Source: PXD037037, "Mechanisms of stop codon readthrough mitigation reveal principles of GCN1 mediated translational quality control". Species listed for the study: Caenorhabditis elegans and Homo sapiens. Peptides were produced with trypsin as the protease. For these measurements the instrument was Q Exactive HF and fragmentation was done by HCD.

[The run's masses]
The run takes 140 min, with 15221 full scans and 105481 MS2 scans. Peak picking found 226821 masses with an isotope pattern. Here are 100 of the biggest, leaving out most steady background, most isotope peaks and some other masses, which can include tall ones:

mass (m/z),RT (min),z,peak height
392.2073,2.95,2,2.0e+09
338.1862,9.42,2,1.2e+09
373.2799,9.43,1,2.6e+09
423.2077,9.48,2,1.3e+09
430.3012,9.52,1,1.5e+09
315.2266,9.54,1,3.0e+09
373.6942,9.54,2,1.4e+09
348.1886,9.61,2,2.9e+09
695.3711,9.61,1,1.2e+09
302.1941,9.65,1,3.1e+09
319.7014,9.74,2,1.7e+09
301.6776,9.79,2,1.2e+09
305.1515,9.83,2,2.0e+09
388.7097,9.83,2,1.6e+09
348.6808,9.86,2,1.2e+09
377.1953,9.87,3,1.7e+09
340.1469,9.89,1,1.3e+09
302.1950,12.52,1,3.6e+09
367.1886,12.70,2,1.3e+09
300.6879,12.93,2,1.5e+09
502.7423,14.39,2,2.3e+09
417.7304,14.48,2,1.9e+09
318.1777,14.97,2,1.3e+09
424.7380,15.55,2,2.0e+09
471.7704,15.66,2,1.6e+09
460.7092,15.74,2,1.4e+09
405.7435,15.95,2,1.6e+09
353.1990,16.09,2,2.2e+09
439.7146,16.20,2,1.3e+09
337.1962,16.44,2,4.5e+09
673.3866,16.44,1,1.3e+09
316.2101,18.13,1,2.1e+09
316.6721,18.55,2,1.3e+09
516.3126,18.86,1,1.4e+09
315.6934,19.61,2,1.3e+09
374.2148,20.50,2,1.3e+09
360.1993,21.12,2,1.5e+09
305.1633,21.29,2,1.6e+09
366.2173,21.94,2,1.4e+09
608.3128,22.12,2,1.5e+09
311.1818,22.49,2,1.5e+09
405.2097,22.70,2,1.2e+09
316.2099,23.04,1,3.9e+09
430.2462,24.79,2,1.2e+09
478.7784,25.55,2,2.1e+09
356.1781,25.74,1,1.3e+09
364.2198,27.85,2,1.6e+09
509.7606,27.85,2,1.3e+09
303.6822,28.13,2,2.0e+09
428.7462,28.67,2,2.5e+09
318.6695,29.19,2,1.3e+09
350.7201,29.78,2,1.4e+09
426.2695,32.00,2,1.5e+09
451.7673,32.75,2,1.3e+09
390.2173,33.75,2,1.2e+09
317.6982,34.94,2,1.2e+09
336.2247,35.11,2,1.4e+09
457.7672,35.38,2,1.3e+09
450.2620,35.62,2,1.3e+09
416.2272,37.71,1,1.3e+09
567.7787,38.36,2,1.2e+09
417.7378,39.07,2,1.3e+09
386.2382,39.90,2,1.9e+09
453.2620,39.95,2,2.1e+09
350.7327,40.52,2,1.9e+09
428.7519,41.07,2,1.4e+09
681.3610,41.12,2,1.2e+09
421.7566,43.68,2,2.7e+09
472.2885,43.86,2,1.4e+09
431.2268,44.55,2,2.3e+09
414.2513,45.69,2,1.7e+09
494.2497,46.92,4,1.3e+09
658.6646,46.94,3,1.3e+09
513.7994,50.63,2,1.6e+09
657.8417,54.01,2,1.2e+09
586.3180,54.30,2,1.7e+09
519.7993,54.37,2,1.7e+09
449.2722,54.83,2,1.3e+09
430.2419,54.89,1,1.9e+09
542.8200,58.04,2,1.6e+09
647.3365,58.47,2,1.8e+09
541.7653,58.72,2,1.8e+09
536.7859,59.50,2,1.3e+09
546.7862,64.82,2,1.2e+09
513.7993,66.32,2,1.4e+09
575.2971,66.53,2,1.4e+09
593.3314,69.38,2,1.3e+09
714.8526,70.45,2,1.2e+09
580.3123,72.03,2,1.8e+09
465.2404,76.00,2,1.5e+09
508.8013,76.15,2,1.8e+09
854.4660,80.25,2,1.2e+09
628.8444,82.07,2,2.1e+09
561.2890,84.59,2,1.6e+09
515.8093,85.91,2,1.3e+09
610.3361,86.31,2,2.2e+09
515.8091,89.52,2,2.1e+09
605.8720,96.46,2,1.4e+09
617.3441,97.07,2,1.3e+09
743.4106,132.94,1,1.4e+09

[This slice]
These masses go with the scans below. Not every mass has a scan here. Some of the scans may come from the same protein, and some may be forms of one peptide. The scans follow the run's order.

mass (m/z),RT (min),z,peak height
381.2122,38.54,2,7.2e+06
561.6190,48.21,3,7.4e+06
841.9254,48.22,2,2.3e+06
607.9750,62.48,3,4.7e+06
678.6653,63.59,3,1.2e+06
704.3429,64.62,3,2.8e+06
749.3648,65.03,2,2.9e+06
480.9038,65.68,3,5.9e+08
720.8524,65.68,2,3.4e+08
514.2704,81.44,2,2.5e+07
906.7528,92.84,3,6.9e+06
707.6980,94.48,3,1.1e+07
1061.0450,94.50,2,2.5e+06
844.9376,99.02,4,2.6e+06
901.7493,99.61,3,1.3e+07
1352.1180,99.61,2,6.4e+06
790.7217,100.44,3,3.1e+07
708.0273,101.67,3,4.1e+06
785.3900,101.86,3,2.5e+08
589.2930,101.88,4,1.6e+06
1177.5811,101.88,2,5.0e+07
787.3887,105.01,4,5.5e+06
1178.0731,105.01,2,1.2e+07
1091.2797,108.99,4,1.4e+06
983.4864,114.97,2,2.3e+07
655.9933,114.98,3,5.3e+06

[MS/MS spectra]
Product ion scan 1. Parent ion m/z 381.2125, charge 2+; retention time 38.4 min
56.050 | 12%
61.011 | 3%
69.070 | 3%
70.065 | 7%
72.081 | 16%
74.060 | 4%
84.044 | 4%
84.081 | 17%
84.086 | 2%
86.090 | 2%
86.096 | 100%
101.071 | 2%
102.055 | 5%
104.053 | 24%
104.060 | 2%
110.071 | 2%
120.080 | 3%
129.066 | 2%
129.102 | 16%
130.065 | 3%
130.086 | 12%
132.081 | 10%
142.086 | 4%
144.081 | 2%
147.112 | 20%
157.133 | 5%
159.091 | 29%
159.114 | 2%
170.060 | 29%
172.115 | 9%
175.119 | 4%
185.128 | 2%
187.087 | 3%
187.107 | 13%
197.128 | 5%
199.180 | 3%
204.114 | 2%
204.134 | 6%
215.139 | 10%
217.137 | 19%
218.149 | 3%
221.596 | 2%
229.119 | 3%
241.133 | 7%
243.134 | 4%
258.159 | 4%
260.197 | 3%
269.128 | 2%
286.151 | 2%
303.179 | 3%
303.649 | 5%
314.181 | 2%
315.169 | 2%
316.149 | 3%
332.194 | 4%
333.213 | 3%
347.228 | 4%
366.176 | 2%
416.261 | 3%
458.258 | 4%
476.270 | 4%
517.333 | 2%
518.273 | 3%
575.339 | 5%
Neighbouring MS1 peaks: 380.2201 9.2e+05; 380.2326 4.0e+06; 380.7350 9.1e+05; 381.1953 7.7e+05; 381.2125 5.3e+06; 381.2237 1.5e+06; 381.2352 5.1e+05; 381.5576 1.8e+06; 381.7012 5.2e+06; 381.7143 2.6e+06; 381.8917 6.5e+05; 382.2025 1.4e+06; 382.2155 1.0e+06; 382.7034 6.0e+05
Shortlist: no reliable match

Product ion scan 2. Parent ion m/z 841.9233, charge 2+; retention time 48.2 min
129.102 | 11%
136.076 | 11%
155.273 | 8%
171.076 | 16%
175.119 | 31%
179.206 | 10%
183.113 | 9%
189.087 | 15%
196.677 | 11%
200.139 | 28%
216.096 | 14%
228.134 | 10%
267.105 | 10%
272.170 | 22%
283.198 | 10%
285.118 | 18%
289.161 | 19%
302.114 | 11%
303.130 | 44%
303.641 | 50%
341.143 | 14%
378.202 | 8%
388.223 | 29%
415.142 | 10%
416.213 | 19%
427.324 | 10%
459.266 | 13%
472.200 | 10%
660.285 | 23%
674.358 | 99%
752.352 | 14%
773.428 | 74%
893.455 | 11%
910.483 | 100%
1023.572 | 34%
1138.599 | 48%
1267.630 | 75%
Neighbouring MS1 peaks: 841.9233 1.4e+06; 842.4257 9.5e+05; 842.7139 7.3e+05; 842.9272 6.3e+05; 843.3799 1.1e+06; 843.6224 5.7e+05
Shortlist:
#1 STNIEDLHVSQAVNR (very strong)
Protein: Centrosomal protein 20 (CEP20, Q96NB1, Homo sapiens)
Assignments:
- b2-18, 171.076
- y1, 175.119
- b2, 189.087
- internal-NI-28, 200.139
- internal-TN, 216.096
- internal-NI, 228.134
- b3-18, 285.118
- y2, 289.161
- b3, 303.130
- b4, 416.213
- y4, 459.266
- internal-NIED, 472.200
- b6, 660.285
- y6, 674.358
- y7, 773.428
- y8-17, 893.455
- y8, 910.483
- y9, 1023.572
- y10, 1138.599
- y11, 1267.630

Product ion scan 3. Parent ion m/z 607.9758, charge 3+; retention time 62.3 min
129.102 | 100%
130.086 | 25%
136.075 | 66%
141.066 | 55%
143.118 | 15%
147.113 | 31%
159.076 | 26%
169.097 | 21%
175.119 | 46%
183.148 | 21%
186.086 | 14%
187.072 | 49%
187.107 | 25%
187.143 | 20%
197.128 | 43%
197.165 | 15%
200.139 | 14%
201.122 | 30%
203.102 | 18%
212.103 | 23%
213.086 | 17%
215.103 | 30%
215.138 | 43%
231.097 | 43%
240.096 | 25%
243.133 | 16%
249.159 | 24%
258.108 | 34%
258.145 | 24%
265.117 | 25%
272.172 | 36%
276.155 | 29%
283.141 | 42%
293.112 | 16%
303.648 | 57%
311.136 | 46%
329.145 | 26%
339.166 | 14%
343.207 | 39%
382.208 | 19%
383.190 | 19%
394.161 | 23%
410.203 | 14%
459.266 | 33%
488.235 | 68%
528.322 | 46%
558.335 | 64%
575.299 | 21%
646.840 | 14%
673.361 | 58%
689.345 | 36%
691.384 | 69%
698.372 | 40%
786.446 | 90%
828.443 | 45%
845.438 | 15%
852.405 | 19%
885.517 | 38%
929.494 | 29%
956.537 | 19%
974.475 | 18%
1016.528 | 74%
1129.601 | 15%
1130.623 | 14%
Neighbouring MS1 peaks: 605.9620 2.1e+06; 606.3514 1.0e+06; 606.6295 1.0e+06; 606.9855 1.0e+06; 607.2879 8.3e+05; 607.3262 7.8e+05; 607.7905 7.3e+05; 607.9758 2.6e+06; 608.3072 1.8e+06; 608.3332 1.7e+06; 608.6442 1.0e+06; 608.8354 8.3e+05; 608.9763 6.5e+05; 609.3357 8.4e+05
Shortlist:
#1 ADLTEYLSTHYK[Carbamidomethyl]APR (strong)
Protein: Cytochrome b-c1 complex subunit 1, mitochondrial (UQCRC1, P31930, Homo sapiens)
Assignments:
- Imm-Y, 136.075
- a2, 159.076
- y1, 175.119
- b2, 187.072
- y2, 272.172
- y3, 343.207
- b4-18, 383.190
- internal-TEY, 394.161
- y4, 528.322
- y10(2+), 646.840
- y5, 691.384
- y6, 828.443
- y7, 929.494
- y8, 1016.528
- y9, 1129.601

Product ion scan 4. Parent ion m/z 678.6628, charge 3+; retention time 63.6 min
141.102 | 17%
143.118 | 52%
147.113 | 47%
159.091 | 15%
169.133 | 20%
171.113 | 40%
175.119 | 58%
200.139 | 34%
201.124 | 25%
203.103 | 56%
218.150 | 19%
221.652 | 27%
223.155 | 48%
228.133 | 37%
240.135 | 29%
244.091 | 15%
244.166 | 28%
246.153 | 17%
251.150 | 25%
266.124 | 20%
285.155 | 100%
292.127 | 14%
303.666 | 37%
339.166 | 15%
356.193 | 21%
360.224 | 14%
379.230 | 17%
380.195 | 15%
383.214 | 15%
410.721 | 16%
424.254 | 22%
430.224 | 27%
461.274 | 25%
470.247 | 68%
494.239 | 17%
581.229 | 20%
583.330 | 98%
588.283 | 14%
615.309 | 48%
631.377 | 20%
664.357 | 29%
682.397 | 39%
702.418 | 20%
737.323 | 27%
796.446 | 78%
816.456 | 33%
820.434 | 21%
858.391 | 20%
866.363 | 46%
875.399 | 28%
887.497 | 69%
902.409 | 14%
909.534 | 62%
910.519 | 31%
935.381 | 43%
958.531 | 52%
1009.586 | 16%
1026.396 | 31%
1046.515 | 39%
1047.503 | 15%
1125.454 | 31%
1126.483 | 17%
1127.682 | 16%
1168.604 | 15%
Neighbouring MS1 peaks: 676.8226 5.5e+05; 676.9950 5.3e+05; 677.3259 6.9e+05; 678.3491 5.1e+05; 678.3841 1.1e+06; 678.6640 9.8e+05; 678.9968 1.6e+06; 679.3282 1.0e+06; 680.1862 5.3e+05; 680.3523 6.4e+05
Shortlist:
#1 HIENQDEC[Carbamidomethyl]VLNVISHAR (very strong)
Protein: Large ribosomal subunit protein mL37 (MRPL37, Q9BZE1, Homo sapiens)
Assignments:
- y1, 175.119
- a2, 223.155
- y2, 246.153
- b2, 251.150
- b3, 380.195
- y3, 383.214
- y4, 470.247
- b4, 494.239
- y5, 583.330
- y6, 682.397
- b6, 737.323
- y7, 796.446
- b7, 866.363
- y8, 909.534
- b8, 1026.396
- b9, 1125.454
- y10, 1168.604

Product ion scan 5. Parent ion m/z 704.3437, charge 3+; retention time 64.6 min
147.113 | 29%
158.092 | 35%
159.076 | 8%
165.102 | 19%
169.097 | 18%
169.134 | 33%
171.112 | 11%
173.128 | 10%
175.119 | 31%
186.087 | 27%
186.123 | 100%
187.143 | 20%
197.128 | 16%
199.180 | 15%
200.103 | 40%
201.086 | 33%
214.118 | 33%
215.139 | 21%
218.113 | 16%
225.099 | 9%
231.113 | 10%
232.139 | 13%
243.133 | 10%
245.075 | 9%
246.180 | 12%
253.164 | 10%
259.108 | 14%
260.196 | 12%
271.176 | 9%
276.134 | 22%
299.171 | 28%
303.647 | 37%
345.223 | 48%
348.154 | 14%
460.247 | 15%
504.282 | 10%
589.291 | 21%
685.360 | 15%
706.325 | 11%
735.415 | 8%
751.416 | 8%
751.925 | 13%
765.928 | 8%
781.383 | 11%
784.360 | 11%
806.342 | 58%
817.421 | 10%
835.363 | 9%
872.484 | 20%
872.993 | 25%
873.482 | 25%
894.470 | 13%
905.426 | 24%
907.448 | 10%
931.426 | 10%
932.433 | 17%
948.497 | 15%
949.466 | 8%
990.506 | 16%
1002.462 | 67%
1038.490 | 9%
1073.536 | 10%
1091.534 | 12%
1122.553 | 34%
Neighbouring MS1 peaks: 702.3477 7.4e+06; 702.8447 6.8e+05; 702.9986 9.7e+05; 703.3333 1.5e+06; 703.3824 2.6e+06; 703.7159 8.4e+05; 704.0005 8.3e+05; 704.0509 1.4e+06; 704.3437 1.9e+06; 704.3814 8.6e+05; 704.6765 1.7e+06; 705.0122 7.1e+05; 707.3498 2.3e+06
Shortlist:
#1 NALVSHLDGTTPVC[Carbamidomethyl]E[Carbamidomethyl]DIGR (moderate)
Protein: Cytochrome b-c1 complex subunit 1, mitochondrial (UQCRC1, P31930, Homo sapiens), if the peptide is right
Assignments:
- a2, 158.092
- y1, 175.119
- b2, 186.087
- y2, 232.139
- a3, 271.176
- b3, 299.171
- y3, 345.223
- y4, 460.247
- b7, 735.415
- y6, 806.342
- y7, 905.426
- b9, 907.448
- b17-18(2+), 931.426
- b10-18, 990.506
- y8, 1002.462
- b11-18, 1091.534

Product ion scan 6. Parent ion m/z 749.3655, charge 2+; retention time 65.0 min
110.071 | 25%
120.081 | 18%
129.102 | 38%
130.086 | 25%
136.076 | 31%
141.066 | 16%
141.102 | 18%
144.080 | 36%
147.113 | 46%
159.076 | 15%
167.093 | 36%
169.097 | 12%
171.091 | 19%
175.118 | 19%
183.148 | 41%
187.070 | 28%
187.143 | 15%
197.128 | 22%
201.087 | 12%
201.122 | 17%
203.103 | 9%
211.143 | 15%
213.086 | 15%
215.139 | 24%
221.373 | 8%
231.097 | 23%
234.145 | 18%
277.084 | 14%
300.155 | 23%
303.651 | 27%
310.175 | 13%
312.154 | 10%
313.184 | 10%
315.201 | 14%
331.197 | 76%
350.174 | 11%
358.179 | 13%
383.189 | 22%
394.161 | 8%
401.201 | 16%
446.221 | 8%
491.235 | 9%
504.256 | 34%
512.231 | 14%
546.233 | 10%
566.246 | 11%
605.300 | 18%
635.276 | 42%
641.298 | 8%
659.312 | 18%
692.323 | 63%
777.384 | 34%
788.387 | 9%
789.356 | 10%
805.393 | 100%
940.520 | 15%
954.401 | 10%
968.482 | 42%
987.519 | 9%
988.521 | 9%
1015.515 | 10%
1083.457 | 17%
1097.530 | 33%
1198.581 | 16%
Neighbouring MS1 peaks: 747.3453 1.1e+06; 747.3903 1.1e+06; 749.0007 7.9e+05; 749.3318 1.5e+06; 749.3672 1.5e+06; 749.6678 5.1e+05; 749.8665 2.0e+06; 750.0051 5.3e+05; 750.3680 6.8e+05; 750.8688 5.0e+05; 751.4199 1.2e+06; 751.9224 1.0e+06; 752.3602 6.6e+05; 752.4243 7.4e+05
Compared with scan 3, this peptide measures about 324.19 Da lighter. Recurring here: that scan's b2. Shifted by that mass: that scan's y6 to 504.256 (y3 here), y7 to 605.300 (y4 here), y8 to 692.323 (y5 here).
Shortlist:
#1 ADLTEYLSTH[Carbamidomethyl]YK (strong)
Protein: Cytochrome b-c1 complex subunit 1, mitochondrial (UQCRC1, P31930, Homo sapiens)
Assignments:
- Imm-H, 110.071
- y1-18, 129.102
- y1-17, 130.086
- Imm-Y, 136.076
- y1, 147.113
- a2, 159.076
- b2, 187.070
- b3, 300.155
- y2, 310.175
- b4-18, 383.189
- internal-TEY, 394.161
- b4, 401.201
- y3, 504.256
- b5-18, 512.231
- internal-STH[Carbamidomethyl]Y, 546.233
- y4, 605.300
- y5, 692.323
- b7-18, 788.387
- y7, 968.482
- y8, 1097.530
- y9, 1198.581

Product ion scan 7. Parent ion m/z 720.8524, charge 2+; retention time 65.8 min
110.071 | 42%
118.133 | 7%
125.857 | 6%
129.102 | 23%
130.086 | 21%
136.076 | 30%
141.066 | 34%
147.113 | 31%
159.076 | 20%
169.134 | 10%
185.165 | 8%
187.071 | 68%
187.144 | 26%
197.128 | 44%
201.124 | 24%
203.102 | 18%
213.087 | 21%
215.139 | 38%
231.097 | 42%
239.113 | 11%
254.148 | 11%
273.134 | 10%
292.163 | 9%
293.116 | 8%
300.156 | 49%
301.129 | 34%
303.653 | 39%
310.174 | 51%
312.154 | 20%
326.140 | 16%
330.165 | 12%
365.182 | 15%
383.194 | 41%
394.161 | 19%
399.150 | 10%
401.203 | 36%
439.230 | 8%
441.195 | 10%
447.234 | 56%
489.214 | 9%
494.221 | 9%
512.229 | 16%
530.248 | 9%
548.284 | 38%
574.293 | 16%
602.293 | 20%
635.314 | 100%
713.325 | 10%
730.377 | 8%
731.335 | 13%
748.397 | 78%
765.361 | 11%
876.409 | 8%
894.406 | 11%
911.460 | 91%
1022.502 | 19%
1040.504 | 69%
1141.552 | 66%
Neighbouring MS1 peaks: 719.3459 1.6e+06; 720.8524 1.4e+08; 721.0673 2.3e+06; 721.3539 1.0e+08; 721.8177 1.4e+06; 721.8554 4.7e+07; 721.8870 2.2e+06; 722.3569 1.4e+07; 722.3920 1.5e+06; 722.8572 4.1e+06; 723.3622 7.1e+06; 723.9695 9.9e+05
Against scan 6, this peptide measures about 57.03 Da lighter. The peaks in common include scan 6's b2, b3, b4, y1 and y2. Shifted by that mass: that scan's y3 to 447.234, y4 to 548.284, y7 to 911.460, y8 to 1040.504, y9 to 1141.552.
Shortlist:
#1 ADLTEYLSTHYK (very strong)
Protein: Cytochrome b-c1 complex subunit 1, mitochondrial (UQCRC1, P31930, Homo sapiens)
Assignments:
- Imm-H, 110.071
- y1-18, 129.102
- y1-17, 130.086
- Imm-Y, 136.076
- y1, 147.113
- a2, 159.076
- b2, 187.071
- internal-LT-28, 187.144
- internal-LT-18, 197.128
- internal-LS, 201.124
- internal-TE-28, 203.102
- internal-TE-18, 213.087
- internal-LT, 215.139
- internal-TE, 231.097
- internal-TH, 239.113
- internal-HY-28, 273.134
- y2-18, 292.163
- internal-EY, 293.116
- b3, 300.156
- internal-HY, 301.129
- y2, 310.174
- internal-DLT-18, 312.154
- internal-DLT, 330.165
- b4-18, 383.194
- internal-TEY, 394.161
- b4, 401.203
- internal-LSTH, 439.230
- y3, 447.234
- b5-18, 512.229
- b5, 530.248
- y4, 548.284
- y5, 635.314
- y6, 748.397
- y7, 911.460
- y8-18, 1022.502
- y8, 1040.504
- y9, 1141.552

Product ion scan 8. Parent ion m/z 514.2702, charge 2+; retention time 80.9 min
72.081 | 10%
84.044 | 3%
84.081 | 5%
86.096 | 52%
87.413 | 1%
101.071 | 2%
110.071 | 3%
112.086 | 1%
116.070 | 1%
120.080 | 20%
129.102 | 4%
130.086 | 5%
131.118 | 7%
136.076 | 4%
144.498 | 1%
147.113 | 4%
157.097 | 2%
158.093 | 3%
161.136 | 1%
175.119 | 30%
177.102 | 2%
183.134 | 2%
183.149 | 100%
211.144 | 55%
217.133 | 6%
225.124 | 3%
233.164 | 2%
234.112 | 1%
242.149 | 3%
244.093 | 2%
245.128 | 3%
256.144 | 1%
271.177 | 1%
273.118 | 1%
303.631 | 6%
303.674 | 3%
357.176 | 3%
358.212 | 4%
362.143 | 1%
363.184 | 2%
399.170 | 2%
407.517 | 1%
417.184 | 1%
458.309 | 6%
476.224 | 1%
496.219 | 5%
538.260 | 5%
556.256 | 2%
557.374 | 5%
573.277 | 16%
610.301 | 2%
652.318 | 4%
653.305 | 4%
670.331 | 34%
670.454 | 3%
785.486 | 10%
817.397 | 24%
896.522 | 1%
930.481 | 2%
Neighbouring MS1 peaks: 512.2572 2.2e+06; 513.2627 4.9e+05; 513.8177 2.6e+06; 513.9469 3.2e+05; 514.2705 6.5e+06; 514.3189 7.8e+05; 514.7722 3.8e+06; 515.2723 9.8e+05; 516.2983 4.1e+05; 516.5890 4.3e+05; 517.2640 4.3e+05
Shortlist:
#1 PIFPPWDR (very strong)
Protein: Large ribosomal subunit protein mL37 (MRPL37, Q9BZE1, Homo sapiens)
Assignments:
- Imm-L/I, 86.096
- Imm-R-17, 112.086
- Imm-F, 120.080
- y1-17, 158.093
- y1, 175.119
- a2, 183.149
- b2, 211.144
- internal-FP-28, 217.133
- internal-FP, 245.128
- y2-17, 273.118
- b3, 358.212
- y3, 476.224
- internal-PPWD, 496.219
- y4-17, 556.256
- y4, 573.277
- y5-18, 652.318
- y5-17, 653.305
- y5, 670.331
- y6, 817.397
- y7, 930.481

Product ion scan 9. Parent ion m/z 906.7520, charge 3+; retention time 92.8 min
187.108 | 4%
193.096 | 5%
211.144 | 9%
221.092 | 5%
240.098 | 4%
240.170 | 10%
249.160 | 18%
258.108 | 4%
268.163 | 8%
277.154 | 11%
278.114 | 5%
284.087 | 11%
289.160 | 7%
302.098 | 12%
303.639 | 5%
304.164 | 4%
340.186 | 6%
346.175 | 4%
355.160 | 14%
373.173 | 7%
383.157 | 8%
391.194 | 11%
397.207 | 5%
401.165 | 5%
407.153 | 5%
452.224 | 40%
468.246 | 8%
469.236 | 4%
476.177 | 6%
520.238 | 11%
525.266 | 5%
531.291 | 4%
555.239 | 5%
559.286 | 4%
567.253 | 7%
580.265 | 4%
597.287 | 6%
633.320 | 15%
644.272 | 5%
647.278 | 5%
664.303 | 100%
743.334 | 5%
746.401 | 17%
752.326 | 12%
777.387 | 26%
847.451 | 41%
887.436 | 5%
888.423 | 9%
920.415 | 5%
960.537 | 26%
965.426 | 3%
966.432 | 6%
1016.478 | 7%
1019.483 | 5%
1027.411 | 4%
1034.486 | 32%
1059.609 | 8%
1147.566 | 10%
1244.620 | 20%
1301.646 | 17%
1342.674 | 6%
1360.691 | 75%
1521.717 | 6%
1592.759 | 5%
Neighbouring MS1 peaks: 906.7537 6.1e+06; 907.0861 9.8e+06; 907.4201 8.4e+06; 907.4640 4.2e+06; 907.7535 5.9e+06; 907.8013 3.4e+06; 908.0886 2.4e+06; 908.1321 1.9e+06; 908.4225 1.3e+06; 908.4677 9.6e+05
Shortlist:
#1 YIYDQC[Carbamidomethyl]P[Oxidation]AVAGYGPIEQLPDYNR (moderate)
Protein: Cytochrome b-c1 complex subunit 1, mitochondrial (UQCRC1, P31930, Homo sapiens), if the peptide is right
Assignments:
- internal-GY-28, 193.096
- internal-PI, 211.144
- internal-GY, 221.092
- internal-EQ-18, 240.098
- a2, 249.160
- internal-EQ, 258.108
- internal-GPI, 268.163
- b2, 277.154
- internal-YN, 278.114
- y2, 289.160
- internal-PIE, 340.186
- internal-VAGY, 391.194
- internal-GPIE, 397.207
- internal-YDQ, 407.153
- y3, 452.224
- internal-PIEQ, 468.246
- internal-IYDQ, 520.238
- b4, 555.239
- y4, 567.253
- y5-17, 647.278
- y5, 664.303
- y6, 777.387
- y7-18, 887.436
- y7-17, 888.423
- y8-18, 1016.478
- b8, 1027.411
- y8, 1034.486
- y9, 1147.566
- y10, 1244.620
- y11, 1301.646
- y13, 1521.717
- y14, 1592.759

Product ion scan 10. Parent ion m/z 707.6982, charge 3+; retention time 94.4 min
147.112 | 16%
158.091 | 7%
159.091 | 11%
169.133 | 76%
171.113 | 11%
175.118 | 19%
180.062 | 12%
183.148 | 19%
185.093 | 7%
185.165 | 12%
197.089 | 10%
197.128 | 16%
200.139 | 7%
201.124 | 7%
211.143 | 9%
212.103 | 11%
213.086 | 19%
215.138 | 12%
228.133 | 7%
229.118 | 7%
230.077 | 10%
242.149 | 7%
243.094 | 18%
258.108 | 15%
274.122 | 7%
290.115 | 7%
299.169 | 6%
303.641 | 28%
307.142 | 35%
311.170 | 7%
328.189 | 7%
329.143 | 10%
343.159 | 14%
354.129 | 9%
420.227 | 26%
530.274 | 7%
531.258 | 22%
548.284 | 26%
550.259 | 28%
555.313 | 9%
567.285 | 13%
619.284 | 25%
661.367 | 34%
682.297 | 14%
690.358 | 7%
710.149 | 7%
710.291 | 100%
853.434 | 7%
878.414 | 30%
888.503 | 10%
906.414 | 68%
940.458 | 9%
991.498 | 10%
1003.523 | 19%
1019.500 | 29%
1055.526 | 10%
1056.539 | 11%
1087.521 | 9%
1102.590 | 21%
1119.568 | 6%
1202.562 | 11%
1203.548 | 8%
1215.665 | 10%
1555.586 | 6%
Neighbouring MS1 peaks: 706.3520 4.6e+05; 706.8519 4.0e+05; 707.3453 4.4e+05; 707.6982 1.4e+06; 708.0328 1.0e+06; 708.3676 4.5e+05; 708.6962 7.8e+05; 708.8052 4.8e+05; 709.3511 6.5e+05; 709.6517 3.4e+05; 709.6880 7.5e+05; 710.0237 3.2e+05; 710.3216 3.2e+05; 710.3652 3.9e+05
Shortlist:
#1 RETYC[Carbamidomethyl]PVIVDNLIQLC[Carbamidomethyl]K (very strong)
Protein: Large ribosomal subunit protein mL37 (MRPL37, Q9BZE1, Homo sapiens)
Assignments:
- y1, 147.112
- internal-PV-28, 169.133
- internal-PV, 197.128
- internal-NL-28, 200.139
- internal-NL, 228.133
- internal-DN, 230.077
- internal-IQ, 242.149
- internal-LC[Carbamidomethyl], 274.122
- y2-17, 290.115
- y2, 307.142
- internal-IVD, 328.189
- internal-VDN, 329.143
- internal-DNL, 343.159
- y3, 420.227
- y4-18, 530.274
- y4-17, 531.258
- y4, 548.284
- b4, 550.259
- y5, 661.367
- a5, 682.297
- b5, 710.291
- a7, 878.414
- y7, 888.503
- b7, 906.414
- a8, 991.498
- y8, 1003.523
- b8, 1019.500
- y9, 1102.590
- y10, 1215.665

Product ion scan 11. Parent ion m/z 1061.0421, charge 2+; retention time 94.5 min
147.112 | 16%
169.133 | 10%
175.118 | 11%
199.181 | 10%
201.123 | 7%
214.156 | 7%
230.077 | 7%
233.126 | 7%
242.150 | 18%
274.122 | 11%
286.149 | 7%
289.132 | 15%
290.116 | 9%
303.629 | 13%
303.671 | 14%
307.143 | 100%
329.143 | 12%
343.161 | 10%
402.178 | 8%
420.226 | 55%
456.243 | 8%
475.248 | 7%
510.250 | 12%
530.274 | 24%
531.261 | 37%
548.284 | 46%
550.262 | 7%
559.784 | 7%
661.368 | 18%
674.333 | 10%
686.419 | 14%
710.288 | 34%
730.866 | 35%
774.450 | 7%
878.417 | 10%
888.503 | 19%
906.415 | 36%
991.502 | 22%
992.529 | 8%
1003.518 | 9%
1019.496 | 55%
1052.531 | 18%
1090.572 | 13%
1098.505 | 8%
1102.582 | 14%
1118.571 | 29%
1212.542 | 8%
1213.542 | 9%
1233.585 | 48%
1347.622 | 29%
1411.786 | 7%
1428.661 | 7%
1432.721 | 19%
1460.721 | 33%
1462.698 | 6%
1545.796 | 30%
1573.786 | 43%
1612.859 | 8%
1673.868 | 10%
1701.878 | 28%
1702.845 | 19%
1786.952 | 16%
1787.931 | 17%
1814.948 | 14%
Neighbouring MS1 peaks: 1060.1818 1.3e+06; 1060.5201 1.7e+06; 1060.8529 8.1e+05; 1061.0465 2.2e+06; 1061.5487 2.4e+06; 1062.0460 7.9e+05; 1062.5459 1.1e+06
Same neutral mass as scan 10, at another charge and at about the same time. Shared peaks include scan 10's y1, y2, y3, y4, y5, y7, y8 and y9.
Shortlist:
#1 RETYC[Carbamidomethyl]PVIVDNLIQLC[Carbamidomethyl]K (very strong)
Protein: Large ribosomal subunit protein mL37 (MRPL37, Q9BZE1, Homo sapiens)
Assignments:
- y1, 147.112
- internal-IQ-28, 214.156
- internal-DN, 230.077
- internal-IQ, 242.150
- internal-LC[Carbamidomethyl], 274.122
- b2, 286.149
- y2-18, 289.132
- y2-17, 290.116
- y2, 307.143
- internal-VDN, 329.143
- internal-DNL, 343.161
- internal-QLC[Carbamidomethyl], 402.178
- y3, 420.226
- internal-DNLI, 456.243
- b8(2+), 510.250
- y4-18, 530.274
- y4-17, 531.261
- y4, 548.284
- b4, 550.262
- b9(2+), 559.784
- y5, 661.368
- b11(2+), 674.333
- b5, 710.288
- b12(2+), 730.866
- y6, 774.450
- a7, 878.417
- y7, 888.503
- b7, 906.415
- a8, 991.502
- y8, 1003.518
- b8, 1019.496
- prec-17(2+), 1052.531
- a9, 1090.572
- y9, 1102.582
- b9, 1118.571
- b10, 1233.585
- b11, 1347.622
- y12, 1411.786
- a12, 1432.721
- b12, 1460.721
- a13, 1545.796
- b13, 1573.786
- a14, 1673.868
- b14, 1701.878
- a15, 1786.952
- b15, 1814.948

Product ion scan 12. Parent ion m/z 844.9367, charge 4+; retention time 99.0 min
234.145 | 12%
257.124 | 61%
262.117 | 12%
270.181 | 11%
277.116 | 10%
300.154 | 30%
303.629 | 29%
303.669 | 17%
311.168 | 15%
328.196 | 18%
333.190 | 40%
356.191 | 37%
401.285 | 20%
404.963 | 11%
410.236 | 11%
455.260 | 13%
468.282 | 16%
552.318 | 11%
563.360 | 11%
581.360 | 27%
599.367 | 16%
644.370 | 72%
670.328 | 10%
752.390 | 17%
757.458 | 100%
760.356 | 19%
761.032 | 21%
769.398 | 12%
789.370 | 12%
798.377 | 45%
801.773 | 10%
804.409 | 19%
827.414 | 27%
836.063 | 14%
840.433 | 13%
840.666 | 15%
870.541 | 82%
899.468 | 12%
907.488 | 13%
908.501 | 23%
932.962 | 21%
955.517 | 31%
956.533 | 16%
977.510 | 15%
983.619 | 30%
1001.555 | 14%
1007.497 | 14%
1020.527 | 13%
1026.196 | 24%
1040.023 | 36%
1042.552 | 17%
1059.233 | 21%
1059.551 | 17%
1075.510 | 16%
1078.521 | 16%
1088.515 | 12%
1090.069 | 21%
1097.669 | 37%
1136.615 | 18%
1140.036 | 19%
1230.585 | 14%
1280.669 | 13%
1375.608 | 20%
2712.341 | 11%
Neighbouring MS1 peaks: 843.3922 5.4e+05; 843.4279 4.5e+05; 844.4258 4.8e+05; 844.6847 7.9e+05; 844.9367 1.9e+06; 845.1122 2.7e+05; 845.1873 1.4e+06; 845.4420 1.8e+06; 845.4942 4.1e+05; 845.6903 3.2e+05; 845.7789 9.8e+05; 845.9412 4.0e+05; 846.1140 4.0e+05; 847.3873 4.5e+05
Shortlist:
#1 AEVFNALDDDREPRPSLSHENLLINELIR isolated at M+1 (strong)
Protein: Centrosomal protein 20 (CEP20, Q96NB1, Homo sapiens)
Assignments:
- internal-FN, 262.117
- b3, 300.154
- y3, 401.285
- y11(3+), 455.260
- y5, 644.370
- y6, 757.458
- b20(3+), 760.356
- b21(3+), 798.377
- b22(3+), 836.063
- prec-17(4+), 840.433
- y7, 870.541
- y8, 983.619
- y26(3+), 1026.196
- y27(3+), 1059.233
- b19(2+), 1075.510
- y9, 1097.669
- b20(2+), 1140.036
- b12, 1375.608

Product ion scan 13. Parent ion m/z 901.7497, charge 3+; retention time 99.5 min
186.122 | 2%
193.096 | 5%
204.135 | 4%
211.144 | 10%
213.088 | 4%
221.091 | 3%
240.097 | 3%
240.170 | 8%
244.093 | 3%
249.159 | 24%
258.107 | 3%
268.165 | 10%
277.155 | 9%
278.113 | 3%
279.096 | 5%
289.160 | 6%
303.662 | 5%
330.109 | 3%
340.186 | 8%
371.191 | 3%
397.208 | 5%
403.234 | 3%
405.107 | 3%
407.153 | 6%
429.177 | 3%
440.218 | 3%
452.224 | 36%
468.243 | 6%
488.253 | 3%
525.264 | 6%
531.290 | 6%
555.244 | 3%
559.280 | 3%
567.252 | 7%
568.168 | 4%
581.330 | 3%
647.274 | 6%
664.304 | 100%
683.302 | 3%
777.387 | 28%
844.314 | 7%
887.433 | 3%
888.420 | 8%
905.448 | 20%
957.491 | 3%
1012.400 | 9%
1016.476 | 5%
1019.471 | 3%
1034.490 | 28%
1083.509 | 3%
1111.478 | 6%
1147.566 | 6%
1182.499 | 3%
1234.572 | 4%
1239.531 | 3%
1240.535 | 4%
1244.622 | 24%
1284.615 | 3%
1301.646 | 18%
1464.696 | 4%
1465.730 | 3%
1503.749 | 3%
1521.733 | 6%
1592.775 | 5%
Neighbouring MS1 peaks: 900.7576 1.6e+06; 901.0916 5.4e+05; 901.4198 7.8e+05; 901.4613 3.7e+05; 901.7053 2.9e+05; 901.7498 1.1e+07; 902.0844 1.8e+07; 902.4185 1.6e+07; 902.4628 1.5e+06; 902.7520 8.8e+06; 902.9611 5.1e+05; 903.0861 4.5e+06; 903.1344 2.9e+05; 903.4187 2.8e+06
Shortlist:
#1 YIYDQ[Deamidated]C[Carbamidomethyl]PAVAGYGPIEQLPDYNR (strong)
Protein: Cytochrome b-c1 complex subunit 1, mitochondrial (UQCRC1, P31930, Homo sapiens)
Assignments:
- internal-GY-28, 193.096
- internal-PI, 211.144
- internal-PD, 213.088
- internal-GY, 221.091
- internal-EQ-18, 240.097
- a2, 249.159
- internal-EQ, 258.107
- internal-PAV, 268.165
- b2, 277.155
- internal-YN, 278.113
- internal-YD, 279.096
- y2, 289.160
- internal-PIE, 340.186
- internal-IEQ, 371.191
- internal-GPIE, 397.208
- internal-DQ[Deamidated]C[Carbamidomethyl], 405.107
- b3, 440.218
- y3, 452.224
- internal-PIEQ, 468.243
- b4, 555.244
- y4, 567.252
- internal-YDQ[Deamidated]C[Carbamidomethyl], 568.168
- internal-PIEQL, 581.330
- y5-17, 647.274
- y5, 664.304
- y6, 777.387
- b6, 844.314
- y7-18, 887.433
- y7-17, 888.420
- y7, 905.448
- b8, 1012.400
- y8-18, 1016.476
- y8, 1034.490
- b9, 1111.478
- y9, 1147.566
- b10, 1182.499
- b11, 1239.531
- b11+i, 1240.535
- y10, 1244.622
- y11-17, 1284.615
- y11, 1301.646
- y12, 1464.696
- y13, 1521.733
- y14, 1592.775

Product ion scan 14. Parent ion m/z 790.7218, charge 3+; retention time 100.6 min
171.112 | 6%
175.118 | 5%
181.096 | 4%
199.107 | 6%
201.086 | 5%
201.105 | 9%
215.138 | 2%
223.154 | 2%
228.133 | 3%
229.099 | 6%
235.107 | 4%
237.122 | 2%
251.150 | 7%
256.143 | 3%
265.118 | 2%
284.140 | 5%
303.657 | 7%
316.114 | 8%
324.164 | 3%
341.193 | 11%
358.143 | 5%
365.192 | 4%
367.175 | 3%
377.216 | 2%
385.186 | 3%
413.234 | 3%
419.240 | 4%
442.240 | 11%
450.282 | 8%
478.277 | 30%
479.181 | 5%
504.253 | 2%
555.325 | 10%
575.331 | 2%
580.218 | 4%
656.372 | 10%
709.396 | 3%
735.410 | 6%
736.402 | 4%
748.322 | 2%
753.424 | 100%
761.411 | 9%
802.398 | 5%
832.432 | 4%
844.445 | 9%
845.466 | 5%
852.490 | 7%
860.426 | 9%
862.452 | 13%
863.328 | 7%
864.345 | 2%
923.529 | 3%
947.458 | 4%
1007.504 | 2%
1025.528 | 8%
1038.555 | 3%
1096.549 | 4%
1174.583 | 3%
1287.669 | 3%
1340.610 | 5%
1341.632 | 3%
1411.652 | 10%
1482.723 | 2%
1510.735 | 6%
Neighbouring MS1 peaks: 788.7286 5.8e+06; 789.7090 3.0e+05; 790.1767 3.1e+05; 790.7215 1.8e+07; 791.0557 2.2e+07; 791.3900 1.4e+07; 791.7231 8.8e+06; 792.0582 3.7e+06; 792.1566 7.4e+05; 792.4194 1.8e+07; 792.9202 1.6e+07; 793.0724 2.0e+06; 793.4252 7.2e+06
Shortlist:
#1 HLGGIPWTYAEDAVPTLTP[Oxidation]C[Carbamidomethyl]R (very weak)
#2 HLGGIPWTYAEDAVP[Oxidation]TLTPC[Carbamidomethyl]R (very weak)
Localization is not certain.
Protein: Cytochrome b-c1 complex subunit 1, mitochondrial (UQCRC1, P31930, Homo sapiens), if the peptide is right
Assignments (first sequence):
- y1, 175.118
- a2, 223.154
- internal-LGG, 228.133
- b2, 251.150
- internal-AED, 316.114
- b4, 365.192
- internal-PWT-18, 367.175
- internal-PWT, 385.186
- a5, 450.282
- b5, 478.277
- b9-18(2+), 504.253
- b6, 575.331
- b7, 761.411
- b8-18, 844.445
- y7, 860.426
- b8, 862.452
- b9-18, 1007.504
- b9, 1025.528
- b10, 1096.549
- b12, 1340.610
- b13, 1411.652
- a14, 1482.723
- b14, 1510.735

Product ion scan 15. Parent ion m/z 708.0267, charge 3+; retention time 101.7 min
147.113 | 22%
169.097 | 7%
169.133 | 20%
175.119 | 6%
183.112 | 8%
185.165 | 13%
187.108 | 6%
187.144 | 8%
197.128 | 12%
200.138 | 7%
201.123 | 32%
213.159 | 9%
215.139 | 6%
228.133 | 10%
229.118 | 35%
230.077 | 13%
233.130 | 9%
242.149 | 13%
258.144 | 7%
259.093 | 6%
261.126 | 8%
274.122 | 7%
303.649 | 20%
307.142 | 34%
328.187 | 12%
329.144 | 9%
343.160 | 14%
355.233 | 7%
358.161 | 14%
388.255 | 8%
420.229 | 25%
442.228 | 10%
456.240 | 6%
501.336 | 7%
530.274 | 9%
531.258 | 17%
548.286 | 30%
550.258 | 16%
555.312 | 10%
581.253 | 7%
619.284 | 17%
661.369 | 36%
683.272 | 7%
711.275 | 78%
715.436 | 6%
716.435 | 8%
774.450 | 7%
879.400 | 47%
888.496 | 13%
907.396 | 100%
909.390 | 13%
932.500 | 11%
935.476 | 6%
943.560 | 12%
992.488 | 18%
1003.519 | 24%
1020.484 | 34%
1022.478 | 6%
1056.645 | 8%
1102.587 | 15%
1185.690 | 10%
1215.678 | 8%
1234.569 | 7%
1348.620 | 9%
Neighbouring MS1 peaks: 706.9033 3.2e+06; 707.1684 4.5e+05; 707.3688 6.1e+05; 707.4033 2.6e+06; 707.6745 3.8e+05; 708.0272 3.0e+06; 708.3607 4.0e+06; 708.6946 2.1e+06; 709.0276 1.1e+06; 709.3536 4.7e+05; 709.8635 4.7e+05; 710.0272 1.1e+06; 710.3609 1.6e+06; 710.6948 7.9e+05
Shortlist: unassigned

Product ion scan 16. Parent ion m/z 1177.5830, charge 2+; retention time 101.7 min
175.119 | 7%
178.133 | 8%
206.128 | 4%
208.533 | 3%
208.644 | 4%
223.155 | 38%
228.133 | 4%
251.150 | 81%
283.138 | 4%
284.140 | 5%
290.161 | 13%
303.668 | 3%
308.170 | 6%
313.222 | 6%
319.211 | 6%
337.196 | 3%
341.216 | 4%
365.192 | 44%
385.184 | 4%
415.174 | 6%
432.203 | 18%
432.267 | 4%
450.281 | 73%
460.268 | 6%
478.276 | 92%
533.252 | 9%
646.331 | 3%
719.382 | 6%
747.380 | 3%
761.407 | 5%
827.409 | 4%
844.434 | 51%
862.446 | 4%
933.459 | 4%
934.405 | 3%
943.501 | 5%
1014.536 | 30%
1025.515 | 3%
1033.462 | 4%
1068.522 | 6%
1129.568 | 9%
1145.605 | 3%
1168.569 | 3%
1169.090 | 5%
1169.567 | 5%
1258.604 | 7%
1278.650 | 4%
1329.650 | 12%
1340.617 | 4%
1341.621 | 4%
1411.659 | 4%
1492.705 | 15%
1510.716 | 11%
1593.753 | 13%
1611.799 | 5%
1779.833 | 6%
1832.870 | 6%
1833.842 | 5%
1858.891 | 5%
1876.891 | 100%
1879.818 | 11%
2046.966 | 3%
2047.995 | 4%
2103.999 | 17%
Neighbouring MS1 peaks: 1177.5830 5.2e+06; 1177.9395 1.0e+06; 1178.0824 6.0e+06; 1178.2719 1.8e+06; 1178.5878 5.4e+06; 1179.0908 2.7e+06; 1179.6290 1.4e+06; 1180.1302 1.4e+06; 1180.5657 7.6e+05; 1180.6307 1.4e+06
Shortlist:
#1 HLGGIPWTYAEDAVPTLTPC[Carbamidomethyl]R (very strong)
Protein: Cytochrome b-c1 complex subunit 1, mitochondrial (UQCRC1, P31930, Homo sapiens)
Assignments:
- y1, 175.119
- a2, 223.155
- internal-LGG, 228.133
- b2, 251.150
- internal-PW, 284.140
- b3-18, 290.161
- b3, 308.170
- a4, 337.196
- internal-LGGI, 341.216
- b4, 365.192
- internal-PWT, 385.184
- y3-17, 415.174
- y3, 432.203
- a5, 450.281
- b5-18, 460.268
- b5, 478.276
- y4, 533.252
- y5, 646.331
- y6, 747.380
- b7, 761.407
- y7-17, 827.409
- y7, 844.434
- b8, 862.446
- y8, 943.501
- y9, 1014.536
- b9, 1025.515
- y10, 1129.568
- prec-18(2+), 1168.569
- y11, 1258.604
- y12, 1329.650
- b12, 1340.617
- b12+i, 1341.621
- b13, 1411.659
- y13, 1492.705
- b14, 1510.716
- y14, 1593.753
- y15, 1779.833
- y16, 1876.891
- y19, 2103.999

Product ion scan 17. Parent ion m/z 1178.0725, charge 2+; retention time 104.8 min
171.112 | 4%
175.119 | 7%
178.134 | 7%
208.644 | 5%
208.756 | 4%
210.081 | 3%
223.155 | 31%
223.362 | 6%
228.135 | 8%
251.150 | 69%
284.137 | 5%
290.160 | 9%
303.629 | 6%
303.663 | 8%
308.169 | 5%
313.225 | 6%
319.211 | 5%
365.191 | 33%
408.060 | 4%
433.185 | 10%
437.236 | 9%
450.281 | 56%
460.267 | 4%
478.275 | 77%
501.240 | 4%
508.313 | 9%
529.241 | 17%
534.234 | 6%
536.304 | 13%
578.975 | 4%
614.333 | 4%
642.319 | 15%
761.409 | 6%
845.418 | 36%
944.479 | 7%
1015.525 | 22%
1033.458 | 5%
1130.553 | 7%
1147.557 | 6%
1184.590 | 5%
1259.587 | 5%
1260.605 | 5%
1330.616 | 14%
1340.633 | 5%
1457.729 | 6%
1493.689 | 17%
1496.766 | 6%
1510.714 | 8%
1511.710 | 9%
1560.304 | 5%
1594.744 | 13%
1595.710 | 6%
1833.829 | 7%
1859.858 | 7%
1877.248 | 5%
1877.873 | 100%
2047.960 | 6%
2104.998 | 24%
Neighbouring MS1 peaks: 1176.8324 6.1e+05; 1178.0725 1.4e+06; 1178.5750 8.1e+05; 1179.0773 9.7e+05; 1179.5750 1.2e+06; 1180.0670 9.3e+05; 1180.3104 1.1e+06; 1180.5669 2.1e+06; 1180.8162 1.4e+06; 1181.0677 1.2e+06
Shortlist: unidentified

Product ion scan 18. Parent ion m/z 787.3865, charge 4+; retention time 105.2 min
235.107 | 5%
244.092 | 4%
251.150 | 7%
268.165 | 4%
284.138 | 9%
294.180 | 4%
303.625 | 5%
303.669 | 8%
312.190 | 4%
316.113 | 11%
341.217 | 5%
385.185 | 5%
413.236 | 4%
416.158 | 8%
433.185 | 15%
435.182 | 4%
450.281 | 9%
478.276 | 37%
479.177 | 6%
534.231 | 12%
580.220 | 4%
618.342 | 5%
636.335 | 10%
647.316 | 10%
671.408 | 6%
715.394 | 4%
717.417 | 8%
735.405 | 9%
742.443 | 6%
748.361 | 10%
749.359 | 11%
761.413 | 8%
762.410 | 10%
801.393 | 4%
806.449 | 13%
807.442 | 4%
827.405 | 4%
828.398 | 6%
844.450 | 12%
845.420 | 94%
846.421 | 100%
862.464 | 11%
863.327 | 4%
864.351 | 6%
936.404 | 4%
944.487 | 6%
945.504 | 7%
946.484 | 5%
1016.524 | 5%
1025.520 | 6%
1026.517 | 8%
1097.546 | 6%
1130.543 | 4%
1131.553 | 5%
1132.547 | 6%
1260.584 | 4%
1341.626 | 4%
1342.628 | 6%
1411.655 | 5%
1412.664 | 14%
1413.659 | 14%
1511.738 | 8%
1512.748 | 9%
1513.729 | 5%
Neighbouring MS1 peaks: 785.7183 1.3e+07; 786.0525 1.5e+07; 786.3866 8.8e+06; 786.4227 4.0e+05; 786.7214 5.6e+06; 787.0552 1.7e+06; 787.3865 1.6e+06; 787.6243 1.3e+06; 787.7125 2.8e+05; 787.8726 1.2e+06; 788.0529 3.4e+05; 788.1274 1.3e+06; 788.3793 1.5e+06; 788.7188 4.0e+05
Shortlist:
#1 HLGGIPWTYAEDAVPTLTPC[Carbamidomethyl]RFTGSEIR isolated at M+2 (weak)
Protein: Cytochrome b-c1 complex subunit 1, mitochondrial (UQCRC1, P31930, Homo sapiens), if the peptide is right
Assignments:
- b2, 251.150
- a5, 450.281
- b5, 478.276
- b7, 761.413
- b7+i, 762.410
- b22(3+), 828.398
- b8-18, 844.450
- b8, 862.464
- y25(3+), 946.484
- b9, 1025.520
- b9+i, 1026.517
- b13, 1411.655
- b13+i, 1412.664
- b13+2i, 1413.659

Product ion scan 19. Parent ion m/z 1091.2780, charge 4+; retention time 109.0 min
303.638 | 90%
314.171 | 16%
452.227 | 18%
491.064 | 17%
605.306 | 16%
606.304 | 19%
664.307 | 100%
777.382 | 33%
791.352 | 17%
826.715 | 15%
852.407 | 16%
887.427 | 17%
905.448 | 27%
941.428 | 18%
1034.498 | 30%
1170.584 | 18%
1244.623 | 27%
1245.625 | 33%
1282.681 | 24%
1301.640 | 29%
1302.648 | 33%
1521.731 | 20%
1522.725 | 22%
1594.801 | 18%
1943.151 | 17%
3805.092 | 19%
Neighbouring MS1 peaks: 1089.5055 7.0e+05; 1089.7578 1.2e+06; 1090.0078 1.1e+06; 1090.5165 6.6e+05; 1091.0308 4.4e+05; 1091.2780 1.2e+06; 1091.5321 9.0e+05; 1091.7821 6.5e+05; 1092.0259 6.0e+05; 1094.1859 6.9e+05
Shortlist:
#1 IAEVDASVVREIC[Carbamidomethyl]SKYIYDQC[Carbamidomethyl]PAVAGYGPIEQLPDYNR isolated at M+3 (strong)
#2 IAEVDASVVREIC[Carbamidomethyl]SKYIYDQ[Deamidated]C[Carbamidomethyl]PAVAGYGPIEQLPDYNR isolated at M+2 (very weak)
The 1 Da shift has two readings: isotope or deamidation.
Protein: Cytochrome b-c1 complex subunit 1, mitochondrial (UQCRC1, P31930, Homo sapiens)
Assignments (first sequence):
- b3, 314.171
- y3, 452.227
- y5, 664.307
- y6, 777.382
- y7-18, 887.427
- y7, 905.448
- y8, 1034.498
- b20(2+), 1170.584
- y10, 1244.623
- y10+i, 1245.625
- b12, 1282.681
- y11, 1301.640
- y11+i, 1302.648
- y13, 1521.731
- y13+i, 1522.725

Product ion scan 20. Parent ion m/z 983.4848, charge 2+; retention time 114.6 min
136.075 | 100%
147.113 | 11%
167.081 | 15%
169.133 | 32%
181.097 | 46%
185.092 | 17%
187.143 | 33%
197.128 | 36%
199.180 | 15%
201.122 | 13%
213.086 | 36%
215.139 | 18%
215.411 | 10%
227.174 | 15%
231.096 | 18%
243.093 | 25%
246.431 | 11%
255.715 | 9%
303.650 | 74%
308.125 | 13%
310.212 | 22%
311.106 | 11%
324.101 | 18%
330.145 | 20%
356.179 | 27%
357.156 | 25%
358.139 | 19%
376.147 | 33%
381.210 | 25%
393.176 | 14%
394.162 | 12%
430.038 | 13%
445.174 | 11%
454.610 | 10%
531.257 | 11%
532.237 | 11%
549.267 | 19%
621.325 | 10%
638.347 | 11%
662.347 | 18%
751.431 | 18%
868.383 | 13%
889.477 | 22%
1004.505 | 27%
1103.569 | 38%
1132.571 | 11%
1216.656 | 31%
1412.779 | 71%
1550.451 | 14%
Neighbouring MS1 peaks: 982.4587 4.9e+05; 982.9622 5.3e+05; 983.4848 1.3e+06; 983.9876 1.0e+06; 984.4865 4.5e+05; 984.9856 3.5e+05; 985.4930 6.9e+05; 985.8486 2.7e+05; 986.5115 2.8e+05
Shortlist:
#1 ETYC[Carbamidomethyl]PVIVDNLIQ[Deamidated]LC[Carbamidomethyl]K (strong)
Protein: Large ribosomal subunit protein mL37 (MRPL37, Q9BZE1, Homo sapiens)
Assignments:
- Imm-Y, 136.075
- y1, 147.113
- b2-18, 213.086
- b2, 231.096
- internal-PVI, 310.212
- internal-C[Carbamidomethyl]PV, 357.156
- b3-18, 376.147
- b3, 394.162
- y4-18, 531.257
- y4-17, 532.237
- y4, 549.267
- internal-PVIVDN, 638.347
- y5, 662.347
- y7, 889.477
- y8, 1004.505
- y9, 1103.569
- y10, 1216.656
- y12, 1412.779

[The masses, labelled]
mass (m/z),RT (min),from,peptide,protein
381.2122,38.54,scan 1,unknown,-
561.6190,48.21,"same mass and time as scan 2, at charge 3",STNIEDLHVSQAVNR,CEP20
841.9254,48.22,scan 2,STNIEDLHVSQAVNR,CEP20
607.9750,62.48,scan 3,ADLTEYLSTHYK[Carbamidomethyl]APR,UQCRC1
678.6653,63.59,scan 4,HIENQDEC[Carbamidomethyl]VLNVISHAR,MRPL37
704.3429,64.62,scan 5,NALVSHLDGTTPVC[Carbamidomethyl]E[Carbamidomethyl]DIGR (uncertain),"UQCRC1, if the peptide is right"
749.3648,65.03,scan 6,ADLTEYLSTH[Carbamidomethyl]YK,UQCRC1
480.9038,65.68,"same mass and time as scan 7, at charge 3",ADLTEYLSTHYK,UQCRC1
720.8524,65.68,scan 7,ADLTEYLSTHYK,UQCRC1
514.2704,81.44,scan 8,PIFPPWDR,MRPL37
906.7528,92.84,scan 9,YIYDQC[Carbamidomethyl]P[Oxidation]AVAGYGPIEQLPDYNR (uncertain),"UQCRC1, if the peptide is right"
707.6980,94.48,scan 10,RETYC[Carbamidomethyl]PVIVDNLIQLC[Carbamidomethyl]K,MRPL37
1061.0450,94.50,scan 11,RETYC[Carbamidomethyl]PVIVDNLIQLC[Carbamidomethyl]K,MRPL37
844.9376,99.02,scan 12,AEVFNALDDDREPRPSLSHENLLINELIR isolated at M+1,CEP20
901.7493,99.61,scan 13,YIYDQ[Deamidated]C[Carbamidomethyl]PAVAGYGPIEQLPDYNR,UQCRC1
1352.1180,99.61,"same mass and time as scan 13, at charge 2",YIYDQ[Deamidated]C[Carbamidomethyl]PAVAGYGPIEQLPDYNR,UQCRC1
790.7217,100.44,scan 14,HLGGIPWTYAEDAVPTLTP[Oxidation]C[Carbamidomethyl]R (only a guess),"UQCRC1, if the peptide is right"
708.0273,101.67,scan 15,unknown,-
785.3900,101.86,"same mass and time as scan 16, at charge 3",HLGGIPWTYAEDAVPTLTPC[Carbamidomethyl]R,UQCRC1
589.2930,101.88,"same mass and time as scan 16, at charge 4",HLGGIPWTYAEDAVPTLTPC[Carbamidomethyl]R,UQCRC1
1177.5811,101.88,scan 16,HLGGIPWTYAEDAVPTLTPC[Carbamidomethyl]R,UQCRC1
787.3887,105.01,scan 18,HLGGIPWTYAEDAVPTLTPC[Carbamidomethyl]RFTGSEIR isolated at M+2 (only a guess),"UQCRC1, if the peptide is right"
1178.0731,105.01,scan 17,unknown,-
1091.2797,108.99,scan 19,IAEVDASVVREIC[Carbamidomethyl]SKYIYDQC[Carbamidomethyl]PAVAGYGPIEQLPDYNR isolated at M+3,UQCRC1
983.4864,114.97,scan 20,ETYC[Carbamidomethyl]PVIVDNLIQ[Deamidated]LC[Carbamidomethyl]K,MRPL37
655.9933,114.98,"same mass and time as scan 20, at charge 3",ETYC[Carbamidomethyl]PVIVDNLIQ[Deamidated]LC[Carbamidomethyl]K,MRPL37

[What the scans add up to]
- Scans 2 and 12: 2 peptides of Centrosomal protein 20 (CEP20, Q96NB1, Homo sapiens). These scans cover residues 30-58 and 160-174 of its 174 residues.
- Scans 3, 6, 7, 13, 16 and 19: 5 peptides of Cytochrome b-c1 complex subunit 1, mitochondrial (UQCRC1, P31930, Homo sapiens). These scans cover residues 214-228, 249-269 and 433-470 of its 480 residues. Scans 5, 9, 14 and 18 may belong here too.
- Scans 4, 8, 10, 11 and 20: 4 peptides of Large ribosomal subunit protein mL37 (MRPL37, Q9BZE1, Homo sapiens). These scans cover residues 73-80, 146-162 and 173-189 of its 423 residues.